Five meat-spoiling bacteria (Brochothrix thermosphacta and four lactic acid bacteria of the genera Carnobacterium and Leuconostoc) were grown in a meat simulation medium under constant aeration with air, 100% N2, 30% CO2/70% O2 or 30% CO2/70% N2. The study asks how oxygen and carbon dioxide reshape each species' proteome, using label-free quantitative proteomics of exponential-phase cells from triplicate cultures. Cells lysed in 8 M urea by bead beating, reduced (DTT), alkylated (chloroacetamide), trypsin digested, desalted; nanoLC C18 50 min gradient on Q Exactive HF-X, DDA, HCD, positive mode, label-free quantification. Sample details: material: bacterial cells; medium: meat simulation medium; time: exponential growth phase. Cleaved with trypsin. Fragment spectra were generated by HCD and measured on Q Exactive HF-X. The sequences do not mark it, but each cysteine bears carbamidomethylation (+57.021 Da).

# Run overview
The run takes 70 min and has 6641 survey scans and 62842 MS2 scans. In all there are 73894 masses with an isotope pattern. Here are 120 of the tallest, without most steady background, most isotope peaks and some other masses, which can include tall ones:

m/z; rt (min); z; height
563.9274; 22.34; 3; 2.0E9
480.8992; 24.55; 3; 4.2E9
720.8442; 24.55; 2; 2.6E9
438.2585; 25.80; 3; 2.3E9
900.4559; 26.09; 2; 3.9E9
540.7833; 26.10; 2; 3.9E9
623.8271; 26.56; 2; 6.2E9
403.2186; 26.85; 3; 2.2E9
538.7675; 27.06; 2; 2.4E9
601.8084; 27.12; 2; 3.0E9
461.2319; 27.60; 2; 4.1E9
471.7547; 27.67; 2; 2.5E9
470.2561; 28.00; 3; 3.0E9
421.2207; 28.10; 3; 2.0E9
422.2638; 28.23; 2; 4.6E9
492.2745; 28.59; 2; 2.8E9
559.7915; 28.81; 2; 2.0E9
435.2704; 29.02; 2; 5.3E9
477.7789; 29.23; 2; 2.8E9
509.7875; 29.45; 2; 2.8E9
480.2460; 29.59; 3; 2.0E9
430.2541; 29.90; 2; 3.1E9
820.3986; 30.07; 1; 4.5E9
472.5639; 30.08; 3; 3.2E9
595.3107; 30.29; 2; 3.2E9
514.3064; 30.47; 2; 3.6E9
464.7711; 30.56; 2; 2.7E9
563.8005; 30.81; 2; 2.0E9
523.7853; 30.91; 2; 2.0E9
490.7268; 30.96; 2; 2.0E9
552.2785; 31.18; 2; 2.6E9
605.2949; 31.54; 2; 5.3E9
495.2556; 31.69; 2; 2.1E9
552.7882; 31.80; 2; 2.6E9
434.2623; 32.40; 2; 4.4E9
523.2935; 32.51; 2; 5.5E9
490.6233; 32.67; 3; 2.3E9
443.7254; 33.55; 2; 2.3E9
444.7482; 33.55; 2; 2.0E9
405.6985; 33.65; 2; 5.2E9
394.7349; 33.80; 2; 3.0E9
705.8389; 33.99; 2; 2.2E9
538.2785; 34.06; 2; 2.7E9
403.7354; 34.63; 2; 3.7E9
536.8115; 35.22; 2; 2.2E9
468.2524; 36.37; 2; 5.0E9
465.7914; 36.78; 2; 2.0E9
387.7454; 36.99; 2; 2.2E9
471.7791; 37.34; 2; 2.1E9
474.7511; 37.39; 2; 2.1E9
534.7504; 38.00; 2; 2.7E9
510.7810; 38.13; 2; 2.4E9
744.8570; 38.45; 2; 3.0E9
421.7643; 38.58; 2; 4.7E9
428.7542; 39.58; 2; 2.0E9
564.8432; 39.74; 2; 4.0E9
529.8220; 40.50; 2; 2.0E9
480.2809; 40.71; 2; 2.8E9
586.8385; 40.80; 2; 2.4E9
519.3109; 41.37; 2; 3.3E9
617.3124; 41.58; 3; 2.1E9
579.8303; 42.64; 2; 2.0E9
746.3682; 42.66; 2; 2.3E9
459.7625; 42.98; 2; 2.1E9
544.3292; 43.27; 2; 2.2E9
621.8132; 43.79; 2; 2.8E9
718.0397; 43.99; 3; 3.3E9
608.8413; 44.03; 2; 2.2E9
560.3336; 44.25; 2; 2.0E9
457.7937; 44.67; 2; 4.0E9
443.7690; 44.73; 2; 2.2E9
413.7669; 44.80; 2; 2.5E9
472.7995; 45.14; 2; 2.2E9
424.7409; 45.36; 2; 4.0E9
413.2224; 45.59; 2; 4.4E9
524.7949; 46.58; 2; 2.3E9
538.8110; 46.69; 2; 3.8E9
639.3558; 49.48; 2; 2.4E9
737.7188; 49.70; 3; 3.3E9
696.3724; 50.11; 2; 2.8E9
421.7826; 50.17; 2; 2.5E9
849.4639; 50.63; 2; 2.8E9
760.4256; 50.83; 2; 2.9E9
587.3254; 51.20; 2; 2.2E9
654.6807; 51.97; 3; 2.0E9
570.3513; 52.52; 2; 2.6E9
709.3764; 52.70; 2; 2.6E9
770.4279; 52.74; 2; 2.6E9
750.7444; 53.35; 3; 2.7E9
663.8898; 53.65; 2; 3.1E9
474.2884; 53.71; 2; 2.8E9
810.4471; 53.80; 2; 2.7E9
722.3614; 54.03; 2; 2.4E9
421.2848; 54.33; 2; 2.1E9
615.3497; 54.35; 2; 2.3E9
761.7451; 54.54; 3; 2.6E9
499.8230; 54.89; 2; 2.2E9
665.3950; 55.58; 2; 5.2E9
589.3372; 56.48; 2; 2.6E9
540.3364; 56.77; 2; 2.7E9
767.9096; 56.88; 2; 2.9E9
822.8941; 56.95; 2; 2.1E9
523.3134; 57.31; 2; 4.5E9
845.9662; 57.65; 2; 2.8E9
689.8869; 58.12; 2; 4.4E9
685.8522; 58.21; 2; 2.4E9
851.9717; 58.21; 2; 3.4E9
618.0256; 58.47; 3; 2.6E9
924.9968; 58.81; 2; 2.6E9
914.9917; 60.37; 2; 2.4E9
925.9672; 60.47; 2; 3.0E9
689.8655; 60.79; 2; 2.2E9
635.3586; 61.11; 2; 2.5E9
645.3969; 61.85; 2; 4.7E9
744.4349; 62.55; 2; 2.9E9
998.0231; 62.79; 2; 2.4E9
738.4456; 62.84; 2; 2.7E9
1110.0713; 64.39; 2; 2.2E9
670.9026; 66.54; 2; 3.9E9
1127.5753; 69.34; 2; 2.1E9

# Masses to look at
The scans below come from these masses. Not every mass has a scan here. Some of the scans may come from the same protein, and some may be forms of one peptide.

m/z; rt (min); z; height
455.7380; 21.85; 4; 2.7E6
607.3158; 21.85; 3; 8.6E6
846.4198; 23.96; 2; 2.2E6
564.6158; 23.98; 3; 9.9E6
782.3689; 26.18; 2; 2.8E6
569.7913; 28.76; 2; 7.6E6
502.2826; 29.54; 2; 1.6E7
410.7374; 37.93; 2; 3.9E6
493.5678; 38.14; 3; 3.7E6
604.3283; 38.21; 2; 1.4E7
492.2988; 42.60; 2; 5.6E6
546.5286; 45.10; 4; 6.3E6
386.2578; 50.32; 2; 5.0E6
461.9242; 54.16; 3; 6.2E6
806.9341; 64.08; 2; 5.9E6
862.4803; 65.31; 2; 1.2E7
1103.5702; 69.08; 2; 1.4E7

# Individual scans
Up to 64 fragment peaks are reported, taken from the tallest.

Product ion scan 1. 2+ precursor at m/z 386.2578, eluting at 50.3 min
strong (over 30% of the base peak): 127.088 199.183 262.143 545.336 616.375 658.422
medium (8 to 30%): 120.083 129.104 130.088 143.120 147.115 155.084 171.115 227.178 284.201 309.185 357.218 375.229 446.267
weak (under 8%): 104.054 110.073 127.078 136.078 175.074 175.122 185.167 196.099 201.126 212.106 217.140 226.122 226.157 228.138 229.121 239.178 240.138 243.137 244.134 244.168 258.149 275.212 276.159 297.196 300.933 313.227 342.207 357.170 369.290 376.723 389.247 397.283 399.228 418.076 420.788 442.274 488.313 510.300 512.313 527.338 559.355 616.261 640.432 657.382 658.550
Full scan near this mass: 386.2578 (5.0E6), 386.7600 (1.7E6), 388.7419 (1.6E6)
Fragment annotation: y1+ 147.115; y2+ 262.143; y3+ 375.229; y4+ 488.313; y5+ 545.336; y6+ 658.422; b2+ 227.178; b3+ 284.201; b4+ 397.283; y1-H2O+ 129.104; y1-NH3+ 130.088; y2-H2O+ 244.134; y3-H2O+ 357.218; a2+ 199.183; a4+ 369.290; LG-CO internal 143.120; LG internal 171.115; LD-CO internal 201.126; LD internal 229.121; LLD internal 342.207; GLLD internal 399.228
Ranking:
1. LLGLLDK (99%)

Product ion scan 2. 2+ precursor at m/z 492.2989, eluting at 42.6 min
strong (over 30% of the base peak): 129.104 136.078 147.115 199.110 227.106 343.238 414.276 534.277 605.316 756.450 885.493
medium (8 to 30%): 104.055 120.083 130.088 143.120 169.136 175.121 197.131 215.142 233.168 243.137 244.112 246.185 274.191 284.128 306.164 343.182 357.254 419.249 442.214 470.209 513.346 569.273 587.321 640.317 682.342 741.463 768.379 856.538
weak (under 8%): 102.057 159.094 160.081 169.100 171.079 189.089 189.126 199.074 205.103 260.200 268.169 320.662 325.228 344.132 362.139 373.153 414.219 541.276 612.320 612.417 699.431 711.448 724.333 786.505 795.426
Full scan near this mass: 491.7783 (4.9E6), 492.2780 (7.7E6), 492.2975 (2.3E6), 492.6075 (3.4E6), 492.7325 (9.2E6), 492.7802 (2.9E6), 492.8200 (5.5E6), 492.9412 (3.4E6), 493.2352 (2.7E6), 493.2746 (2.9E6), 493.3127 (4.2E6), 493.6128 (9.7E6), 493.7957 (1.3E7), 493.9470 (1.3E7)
Fragment annotation: y1+ 147.115; y2+ 260.200; y3+ 357.254; y5+ 513.346; y6+ 612.417; y7+ 741.463; b2+ 243.137; y1-H2O+ 129.104; y1-NH3+ 130.088; a2+ 215.142; E immonium 102.057
Ranking:
1. LEEVGVPIK (98%)
Probable co-eluting peptide: ESYADLMR (2+), giving y1+ 175.121; y2+ 306.164; y3+ 419.249; y4+ 534.277; y5+ 605.316; y6+ 768.379

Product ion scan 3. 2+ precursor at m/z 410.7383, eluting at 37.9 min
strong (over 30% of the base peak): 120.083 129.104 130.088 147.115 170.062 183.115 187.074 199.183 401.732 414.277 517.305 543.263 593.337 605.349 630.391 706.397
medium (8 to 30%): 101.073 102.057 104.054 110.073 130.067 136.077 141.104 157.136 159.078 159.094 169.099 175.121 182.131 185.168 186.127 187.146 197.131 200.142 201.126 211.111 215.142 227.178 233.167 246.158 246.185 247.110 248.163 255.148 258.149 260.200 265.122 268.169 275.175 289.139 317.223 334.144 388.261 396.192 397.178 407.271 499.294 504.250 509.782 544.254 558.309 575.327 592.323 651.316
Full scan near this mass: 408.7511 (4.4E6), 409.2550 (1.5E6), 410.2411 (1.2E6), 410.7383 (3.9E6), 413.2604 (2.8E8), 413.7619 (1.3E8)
Fragment annotation: y1+ 147.115; y2+ 260.200; y3+ 407.271; y5+ 593.337; y1-NH3+ 130.088; y5-H2O+ 575.327; b2-NH3+ 211.111; b4-H2O+ 396.192; b4-NH3+ 397.178; b5-H2O+ 543.263; a1+ 101.073; a2+ 200.142; precursor-H2O++ 401.732; E immonium 102.057; F immonium 120.083
Ranking:
1. QVGEFIK (95%)

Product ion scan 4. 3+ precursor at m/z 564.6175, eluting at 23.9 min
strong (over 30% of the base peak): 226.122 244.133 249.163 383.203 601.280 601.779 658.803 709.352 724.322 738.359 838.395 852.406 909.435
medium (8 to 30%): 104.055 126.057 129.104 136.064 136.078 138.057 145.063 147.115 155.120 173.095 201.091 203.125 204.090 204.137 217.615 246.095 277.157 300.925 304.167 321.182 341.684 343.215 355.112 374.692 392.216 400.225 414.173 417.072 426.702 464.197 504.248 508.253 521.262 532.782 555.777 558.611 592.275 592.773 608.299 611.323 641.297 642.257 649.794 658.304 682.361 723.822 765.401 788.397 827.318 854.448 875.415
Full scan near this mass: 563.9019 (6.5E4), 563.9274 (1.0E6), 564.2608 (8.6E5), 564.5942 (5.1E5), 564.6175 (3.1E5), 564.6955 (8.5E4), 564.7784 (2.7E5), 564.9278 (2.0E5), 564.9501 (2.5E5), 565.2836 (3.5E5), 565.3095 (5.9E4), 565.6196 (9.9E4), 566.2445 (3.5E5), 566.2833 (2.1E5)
Fragment annotation: y1+ 147.115; y3+ 321.182; y4+ 392.216; y5+ 521.262; y6+ 608.299; y7+ 709.352; y8+ 838.395; y9+ 909.435; b4+ 400.225; b6+ 611.323; b7+ 682.361; b7++ 341.684; b9+ 854.448; y1-H2O+ 129.104; b8-H2O+ 765.401; b8-H2O++ 383.203; precursor-H2O+++ 558.611
Ranking:
1. KAEAPNATAETSEASSK (99%)

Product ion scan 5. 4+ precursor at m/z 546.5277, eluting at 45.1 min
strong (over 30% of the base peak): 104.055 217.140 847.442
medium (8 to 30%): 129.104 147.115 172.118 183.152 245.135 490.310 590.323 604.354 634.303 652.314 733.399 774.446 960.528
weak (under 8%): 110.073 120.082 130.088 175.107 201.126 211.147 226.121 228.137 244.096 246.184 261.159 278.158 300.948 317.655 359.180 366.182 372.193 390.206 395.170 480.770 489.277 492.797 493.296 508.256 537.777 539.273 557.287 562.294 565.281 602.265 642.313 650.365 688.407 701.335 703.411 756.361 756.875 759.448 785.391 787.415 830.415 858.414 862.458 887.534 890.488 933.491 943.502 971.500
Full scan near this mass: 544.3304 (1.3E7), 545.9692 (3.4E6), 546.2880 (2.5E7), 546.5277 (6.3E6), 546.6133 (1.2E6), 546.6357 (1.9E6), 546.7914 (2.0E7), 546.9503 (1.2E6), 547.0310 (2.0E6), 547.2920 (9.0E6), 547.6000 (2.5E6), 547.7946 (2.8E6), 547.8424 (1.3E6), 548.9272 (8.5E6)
Fragment annotation: y1+ 147.115; y2+ 278.158; y6+ 650.365; y7+ 787.415; y10++ 562.294; y11++ 642.313; y13++ 756.361; b5+ 557.287; b7+ 785.391; y1-H2O+ 129.104; y1-NH3+ 130.088; b5-H2O+ 539.273; M immonium 104.055; H immonium 110.073
Ranking:
1. MPQSIIDICAQHHGTTLMK as its M+2 isotope (90%)

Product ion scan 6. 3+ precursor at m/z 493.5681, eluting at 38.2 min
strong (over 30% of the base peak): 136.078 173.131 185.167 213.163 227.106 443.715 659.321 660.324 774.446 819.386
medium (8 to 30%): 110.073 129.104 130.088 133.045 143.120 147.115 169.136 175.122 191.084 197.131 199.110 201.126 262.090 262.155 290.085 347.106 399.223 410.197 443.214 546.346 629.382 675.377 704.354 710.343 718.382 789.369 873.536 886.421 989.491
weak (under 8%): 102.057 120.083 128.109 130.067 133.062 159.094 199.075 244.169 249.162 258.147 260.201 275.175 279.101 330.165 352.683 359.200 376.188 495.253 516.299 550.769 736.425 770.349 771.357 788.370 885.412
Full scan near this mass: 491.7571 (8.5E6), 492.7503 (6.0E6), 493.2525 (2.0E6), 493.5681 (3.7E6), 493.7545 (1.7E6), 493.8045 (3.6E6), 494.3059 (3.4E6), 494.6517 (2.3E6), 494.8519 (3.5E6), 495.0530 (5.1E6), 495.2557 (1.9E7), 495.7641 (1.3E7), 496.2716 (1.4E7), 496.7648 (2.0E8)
Fragment annotation: y1+ 175.122; y2+ 262.155; y6+ 704.354; y6++ 352.683; y7+ 819.386; y7++ 410.197; y9+ 989.491; y9++ 495.253; b2+ 201.126; y10-H2O++ 550.769; a2+ 173.131; CEG internal 347.106; E immonium 102.057; H immonium 110.073; F immonium 120.083; C(cam) immonium 133.045
Ranking:
1. SICEGLN[+0.9840]GTFHSR (99%)

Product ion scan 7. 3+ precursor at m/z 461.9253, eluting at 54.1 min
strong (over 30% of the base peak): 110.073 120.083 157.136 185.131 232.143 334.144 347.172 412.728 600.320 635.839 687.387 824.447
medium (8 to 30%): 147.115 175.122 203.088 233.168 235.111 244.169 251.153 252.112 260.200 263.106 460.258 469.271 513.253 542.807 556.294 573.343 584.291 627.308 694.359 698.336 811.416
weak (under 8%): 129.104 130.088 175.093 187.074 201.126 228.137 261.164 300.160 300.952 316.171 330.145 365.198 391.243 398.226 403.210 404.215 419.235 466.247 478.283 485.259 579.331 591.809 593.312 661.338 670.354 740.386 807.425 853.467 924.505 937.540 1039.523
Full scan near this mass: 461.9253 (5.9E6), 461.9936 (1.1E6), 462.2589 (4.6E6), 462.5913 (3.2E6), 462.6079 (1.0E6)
Fragment annotation: y1+ 175.122; y2+ 232.143; y3+ 347.172; y4+ 460.258; y5+ 573.343; y6+ 687.387; y7+ 824.447; y7++ 412.728; y8+ 937.540; y8++ 469.271; y9++ 542.807; y10++ 600.320; y11++ 635.839; b2+ 185.131; b3+ 300.160; b7+ 811.416; b8+ 924.505; y3-NH3+ 330.145; y6-NH3+ 670.354; y7-NH3+ 807.425; y7-NH3++ 404.215; y10-NH3++ 591.809; a2+ 157.136; AD internal 187.074; NL internal 228.137; FI-CO internal 233.168; DF-CO internal 235.111; IH internal 251.153; HN internal 252.112; FI internal 261.164; DF internal 263.106; ADF internal 334.144; IHN internal 365.198; FIH internal 398.226; IHNL internal 478.283; DFIH internal 513.253; H immonium 110.073; F immonium 120.083
Ranking:
1. IADFIHNLIN[+0.9840]GR (99%)

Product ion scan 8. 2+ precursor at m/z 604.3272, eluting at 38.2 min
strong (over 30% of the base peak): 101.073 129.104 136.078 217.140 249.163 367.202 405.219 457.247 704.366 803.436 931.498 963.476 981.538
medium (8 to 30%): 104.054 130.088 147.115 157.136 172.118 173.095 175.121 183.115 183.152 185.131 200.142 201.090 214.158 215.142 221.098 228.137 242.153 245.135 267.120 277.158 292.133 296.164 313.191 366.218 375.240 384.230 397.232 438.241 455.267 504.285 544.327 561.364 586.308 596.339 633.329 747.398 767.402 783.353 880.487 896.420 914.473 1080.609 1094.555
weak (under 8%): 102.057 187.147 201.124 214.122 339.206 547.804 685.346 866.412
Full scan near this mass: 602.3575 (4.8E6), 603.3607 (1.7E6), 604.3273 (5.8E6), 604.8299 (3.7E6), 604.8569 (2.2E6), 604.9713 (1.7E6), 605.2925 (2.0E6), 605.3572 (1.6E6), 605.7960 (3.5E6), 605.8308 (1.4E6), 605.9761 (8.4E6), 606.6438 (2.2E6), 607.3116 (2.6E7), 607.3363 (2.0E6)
Fragment annotation: y1+ 175.121; y3+ 375.240; y5+ 633.329; y7+ 803.436; y8+ 931.498; y9+ 1094.555; b2+ 277.158; b3+ 405.219; b4+ 504.285; b6+ 704.366; y8-NH3+ 914.473; y8-H2O++ 457.247; a2+ 249.163; AE-CO internal 173.095; TV-H2O internal 183.115; QV-CO internal 200.142; AE internal 201.090; TV internal 201.124; QV internal 228.137; YQ internal 292.133; Q immonium 101.073; E immonium 102.057; Y immonium 136.078
Ranking:
1. LYQVAEETVR (99%)
Probable co-eluting peptide: KVTIETNYLK (2+), giving y1+ 147.115; y6+ 767.402; y7+ 880.487; y8+ 981.538; y9+ 1080.609

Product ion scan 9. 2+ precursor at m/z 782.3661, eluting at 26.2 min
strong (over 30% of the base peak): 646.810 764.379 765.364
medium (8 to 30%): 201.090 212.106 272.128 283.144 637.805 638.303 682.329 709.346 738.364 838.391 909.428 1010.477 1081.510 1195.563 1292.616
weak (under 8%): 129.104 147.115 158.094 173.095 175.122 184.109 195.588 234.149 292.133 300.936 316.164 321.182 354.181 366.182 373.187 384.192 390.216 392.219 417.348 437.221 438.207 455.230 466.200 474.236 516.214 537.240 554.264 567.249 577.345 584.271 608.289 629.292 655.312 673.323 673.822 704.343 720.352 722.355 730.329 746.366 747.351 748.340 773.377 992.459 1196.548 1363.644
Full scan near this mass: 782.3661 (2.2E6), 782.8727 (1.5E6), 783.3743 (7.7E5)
Relative to scan 4, the neutral mass is about 128.11 Da lighter. Shared peaks include scan 4's y1+, y3+, y4+, y7+, y8+ and y9+.
Fragment annotation: y1+ 147.115; y2+ 234.149; y3+ 321.182; y4+ 392.219; y7+ 709.346; y8+ 838.391; y9+ 909.428; y10+ 1010.477; y11+ 1081.510; y12+ 1195.563; y13+ 1292.616; y13++ 646.810; y14+ 1363.644; y14++ 682.329; b2+ 201.090; b3+ 272.128; b6+ 554.264; b7+ 655.312; y1-H2O+ 129.104; y10-H2O+ 992.459; y13-H2O++ 637.805; y13-NH3++ 638.303; y14-H2O++ 673.323; y14-NH3++ 673.822; b5-NH3+ 466.200; b6-NH3+ 537.240; a2+ 173.095; PN-CO internal 184.109; PN internal 212.106; APN internal 283.144; APNA internal 354.181; PNAT internal 384.192; PNATA internal 455.230; PNATAE internal 584.271
Ranking:
1. AEAPNATAETSEASSK (90%)

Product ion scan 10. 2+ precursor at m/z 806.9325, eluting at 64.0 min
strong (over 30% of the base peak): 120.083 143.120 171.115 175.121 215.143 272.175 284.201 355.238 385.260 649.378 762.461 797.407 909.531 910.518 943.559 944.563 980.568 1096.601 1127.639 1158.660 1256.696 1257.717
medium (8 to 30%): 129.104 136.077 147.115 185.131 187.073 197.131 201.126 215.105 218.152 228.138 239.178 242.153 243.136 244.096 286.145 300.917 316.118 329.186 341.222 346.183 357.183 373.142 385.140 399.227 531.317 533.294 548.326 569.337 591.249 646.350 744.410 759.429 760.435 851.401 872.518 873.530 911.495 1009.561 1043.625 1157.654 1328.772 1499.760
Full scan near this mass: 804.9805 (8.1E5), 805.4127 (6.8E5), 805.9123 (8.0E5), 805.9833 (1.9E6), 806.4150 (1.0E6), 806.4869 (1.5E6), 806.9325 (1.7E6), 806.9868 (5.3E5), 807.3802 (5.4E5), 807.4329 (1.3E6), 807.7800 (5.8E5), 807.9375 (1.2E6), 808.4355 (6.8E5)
Fragment annotation: y1+ 175.121; y2+ 272.175; y3+ 385.260; y4+ 548.326; y5+ 649.378; y6+ 762.461; y7+ 909.531; y8+ 980.568; y9+ 1127.639; y13+ 1499.760; b2+ 171.115; b3+ 228.138; b4+ 357.183; b8+ 851.401; a2+ 143.120; a4+ 329.186; GGE internal 244.096; GEE internal 316.118; GGEE internal 373.142; F immonium 120.083; Y immonium 136.077
Ranking:
1. IGGEEFAFLTYLPR (99%)
Probable co-eluting peptide: AVIAVDVAILDEAIAK (2+), giving y1+ 147.115; y2+ 218.152; b3+ 284.201; b4+ 355.238; y5+ 531.317; b6+ 569.337; y6+ 646.350; y8+ 872.518; y9+ 943.559; y11+ 1157.654

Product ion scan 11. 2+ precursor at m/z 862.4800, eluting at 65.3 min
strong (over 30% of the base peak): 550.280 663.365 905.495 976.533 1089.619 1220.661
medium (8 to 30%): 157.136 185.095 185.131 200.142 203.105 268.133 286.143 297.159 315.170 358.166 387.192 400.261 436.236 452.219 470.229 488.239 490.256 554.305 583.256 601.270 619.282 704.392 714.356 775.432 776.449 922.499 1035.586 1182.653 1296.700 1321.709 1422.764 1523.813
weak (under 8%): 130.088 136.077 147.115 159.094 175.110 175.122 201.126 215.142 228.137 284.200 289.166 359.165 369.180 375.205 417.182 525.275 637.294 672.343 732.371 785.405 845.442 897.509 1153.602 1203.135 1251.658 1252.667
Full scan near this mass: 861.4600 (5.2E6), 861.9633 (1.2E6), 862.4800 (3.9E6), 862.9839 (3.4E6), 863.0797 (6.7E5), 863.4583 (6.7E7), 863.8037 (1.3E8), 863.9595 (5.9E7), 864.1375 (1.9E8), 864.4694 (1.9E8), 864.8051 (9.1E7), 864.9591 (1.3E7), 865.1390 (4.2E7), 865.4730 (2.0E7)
Fragment annotation: y1+ 147.115; y4+ 490.256; y6+ 704.392; y7+ 775.432; y8+ 922.499; y9+ 1035.586; y10+ 1182.653; y11+ 1296.700; b2+ 201.126; b3+ 315.170; y1-NH3+ 130.088; b3-H2O+ 297.159; b5-NH3+ 525.275; b6-NH3+ 672.343; IDE internal 358.166; INF internal 375.205
Ranking:
1. ISNINFLFATIDEVK (99%)

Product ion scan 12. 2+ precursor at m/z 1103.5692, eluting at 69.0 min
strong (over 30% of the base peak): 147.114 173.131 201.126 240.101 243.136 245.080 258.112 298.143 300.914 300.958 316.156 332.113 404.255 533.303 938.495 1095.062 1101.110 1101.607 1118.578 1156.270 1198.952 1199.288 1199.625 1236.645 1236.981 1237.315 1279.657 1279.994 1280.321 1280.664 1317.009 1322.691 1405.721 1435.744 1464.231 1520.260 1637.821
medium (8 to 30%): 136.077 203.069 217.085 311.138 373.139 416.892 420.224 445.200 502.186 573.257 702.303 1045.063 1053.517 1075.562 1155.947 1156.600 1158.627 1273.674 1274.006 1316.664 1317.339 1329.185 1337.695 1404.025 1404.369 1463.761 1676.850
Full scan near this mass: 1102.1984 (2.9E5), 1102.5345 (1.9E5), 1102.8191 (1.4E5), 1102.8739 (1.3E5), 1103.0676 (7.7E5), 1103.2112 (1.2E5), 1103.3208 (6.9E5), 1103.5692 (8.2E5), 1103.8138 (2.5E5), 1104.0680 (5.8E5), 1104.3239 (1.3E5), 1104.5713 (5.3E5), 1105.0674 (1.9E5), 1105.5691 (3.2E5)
Fragment annotation: nothing assigned
Ranking: not identified

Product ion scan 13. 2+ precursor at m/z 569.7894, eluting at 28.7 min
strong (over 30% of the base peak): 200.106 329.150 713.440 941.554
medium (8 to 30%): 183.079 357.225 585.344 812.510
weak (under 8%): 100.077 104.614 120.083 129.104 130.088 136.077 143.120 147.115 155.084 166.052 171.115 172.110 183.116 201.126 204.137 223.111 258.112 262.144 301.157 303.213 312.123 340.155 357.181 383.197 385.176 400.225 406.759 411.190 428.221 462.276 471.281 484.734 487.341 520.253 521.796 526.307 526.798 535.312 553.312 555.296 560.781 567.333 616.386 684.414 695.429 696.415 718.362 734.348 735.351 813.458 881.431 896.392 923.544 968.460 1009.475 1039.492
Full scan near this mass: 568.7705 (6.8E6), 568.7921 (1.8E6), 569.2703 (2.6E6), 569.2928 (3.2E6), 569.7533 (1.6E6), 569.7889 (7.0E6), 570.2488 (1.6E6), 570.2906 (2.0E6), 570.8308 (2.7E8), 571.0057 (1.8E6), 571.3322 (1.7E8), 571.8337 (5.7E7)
Fragment annotation: y1+ 147.115; y2+ 204.137; y5+ 555.296; y6+ 718.362; y7+ 881.431; y8+ 968.460; y8++ 484.734; y9+ 1039.492; y9++ 520.253; b2+ 171.115; y1-H2O+ 129.104; y1-NH3+ 130.088; y4-H2O+ 400.225; a2+ 143.120; precursor-H2O++ 560.781; Y immonium 136.077
Ranking:
1. VASYYHDVGK (90%)

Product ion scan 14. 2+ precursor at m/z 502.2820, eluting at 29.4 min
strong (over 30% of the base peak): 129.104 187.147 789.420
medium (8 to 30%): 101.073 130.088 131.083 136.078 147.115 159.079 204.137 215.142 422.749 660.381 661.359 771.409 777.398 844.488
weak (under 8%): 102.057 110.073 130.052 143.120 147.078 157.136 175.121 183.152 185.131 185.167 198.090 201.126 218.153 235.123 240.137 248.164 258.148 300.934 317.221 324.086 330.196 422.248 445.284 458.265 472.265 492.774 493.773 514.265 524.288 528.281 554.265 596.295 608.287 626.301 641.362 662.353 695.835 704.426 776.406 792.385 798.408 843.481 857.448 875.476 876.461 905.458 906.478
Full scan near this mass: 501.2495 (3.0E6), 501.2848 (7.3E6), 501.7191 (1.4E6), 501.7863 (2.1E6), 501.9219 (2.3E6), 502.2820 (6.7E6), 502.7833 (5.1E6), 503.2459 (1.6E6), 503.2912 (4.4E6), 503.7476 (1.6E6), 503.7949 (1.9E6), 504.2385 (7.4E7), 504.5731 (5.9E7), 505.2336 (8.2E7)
Fragment annotation: y1+ 147.115; y2+ 218.153; y4+ 445.284; y6+ 660.381; y7+ 789.420; b2+ 215.142; b8+ 857.448; y1-H2O+ 129.104; y1-NH3+ 130.088; y2-NH3+ 201.126; y7-H2O+ 771.409; a2+ 187.147; precursor-NH3++ 493.773; Q immonium 101.073; E immonium 102.057
Ranking:
1. TLESQNLAK (99%)

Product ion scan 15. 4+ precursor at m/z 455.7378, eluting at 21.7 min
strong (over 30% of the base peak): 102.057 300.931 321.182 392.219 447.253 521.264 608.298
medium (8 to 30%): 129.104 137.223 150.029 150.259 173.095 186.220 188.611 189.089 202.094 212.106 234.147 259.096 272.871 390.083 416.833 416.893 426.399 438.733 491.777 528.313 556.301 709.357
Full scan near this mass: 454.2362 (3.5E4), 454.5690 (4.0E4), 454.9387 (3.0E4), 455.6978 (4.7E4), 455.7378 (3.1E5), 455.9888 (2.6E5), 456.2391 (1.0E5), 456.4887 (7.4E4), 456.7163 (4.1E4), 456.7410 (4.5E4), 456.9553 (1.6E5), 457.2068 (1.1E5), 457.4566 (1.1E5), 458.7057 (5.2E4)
Compared with scan 4, this peptide measures about 128.09 Da heavier. Shared peaks include scan 4's y3+, y4+, y5+ and y6+.
Fragment annotation: y2+ 234.147; y3+ 321.182; y4+ 392.219; y5+ 521.264; y6+ 608.298; b2++ 129.104; b10++ 491.777; b11++ 556.301; b9-H2O++ 447.253; AT internal 173.095; TS internal 189.089; PN internal 212.106; E immonium 102.057
Ranking:
1. KKAEAPNATAETSEASSK (99%)

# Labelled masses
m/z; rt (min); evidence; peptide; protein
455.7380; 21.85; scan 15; KKAEAPNATAETSEASSK; HDIG domain-containing protein (A0AAW9JTQ0)
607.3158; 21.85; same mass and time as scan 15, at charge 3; KKAEAPNATAETSEASSK; HDIG domain-containing protein (A0AAW9JTQ0)
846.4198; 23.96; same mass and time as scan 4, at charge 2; KAEAPNATAETSEASSK; HDIG domain-containing protein (A0AAW9JTQ0)
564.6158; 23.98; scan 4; KAEAPNATAETSEASSK; HDIG domain-containing protein (A0AAW9JTQ0)
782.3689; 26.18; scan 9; AEAPNATAETSEASSK; HDIG domain-containing protein (A0AAW9JTQ0)
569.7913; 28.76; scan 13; VASYYHDVGK; HDIG domain-containing protein (A0AAW9JTQ0)
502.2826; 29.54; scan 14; TLESQNLAK; HDIG domain-containing protein (A0AAW9JTQ0)
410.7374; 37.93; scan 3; QVGEFIK; Alpha/beta hydrolase (A0AAW9JUJ6)
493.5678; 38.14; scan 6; SICEGLN[+0.9840]GTFHSR; HDIG domain-containing protein (A0AAW9JTQ0)
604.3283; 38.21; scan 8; LYQVAEETVR; HDIG domain-containing protein (A0AAW9JTQ0)
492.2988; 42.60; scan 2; LEEVGVPIK; Alpha/beta hydrolase (A0AAW9JUJ6)
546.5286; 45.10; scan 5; MPQSIIDICAQHHGTTLMK as its M+2 isotope; HDIG domain-containing protein (A0AAW9JTQ0)
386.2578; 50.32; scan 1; LLGLLDK; HDIG domain-containing protein (A0AAW9JTQ0)
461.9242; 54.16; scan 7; IADFIHNLIN[+0.9840]GR; HDIG domain-containing protein (A0AAW9JTQ0)
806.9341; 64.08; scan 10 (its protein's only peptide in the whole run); IGGEEFAFLTYLPR; GGDEF domain-containing protein (A0AAW9JT10) (rests on one peptide)
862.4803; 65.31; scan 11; ISNINFLFATIDEVK; HDIG domain-containing protein (A0AAW9JTQ0)
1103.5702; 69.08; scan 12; unlabelled; -

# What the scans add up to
- Scans 1, 4, 5, 6, 7, 8, 9, 11, 13, 14 and 15: 11 peptides of HDIG domain-containing protein (RAK27_04860, A0AAW9JTQ0). These scans cover residues 45-54, 65-73, 91-105, 112-129, 275-281, 536-545, 592-610, 664-675 and 697-709 of its 723 residues.
- Scans 2 and 3: 2 peptides of Alpha/beta hydrolase (RAK27_09730, A0AAW9JUJ6). These scans cover residues 136-142 and 281-289 of its 329 residues.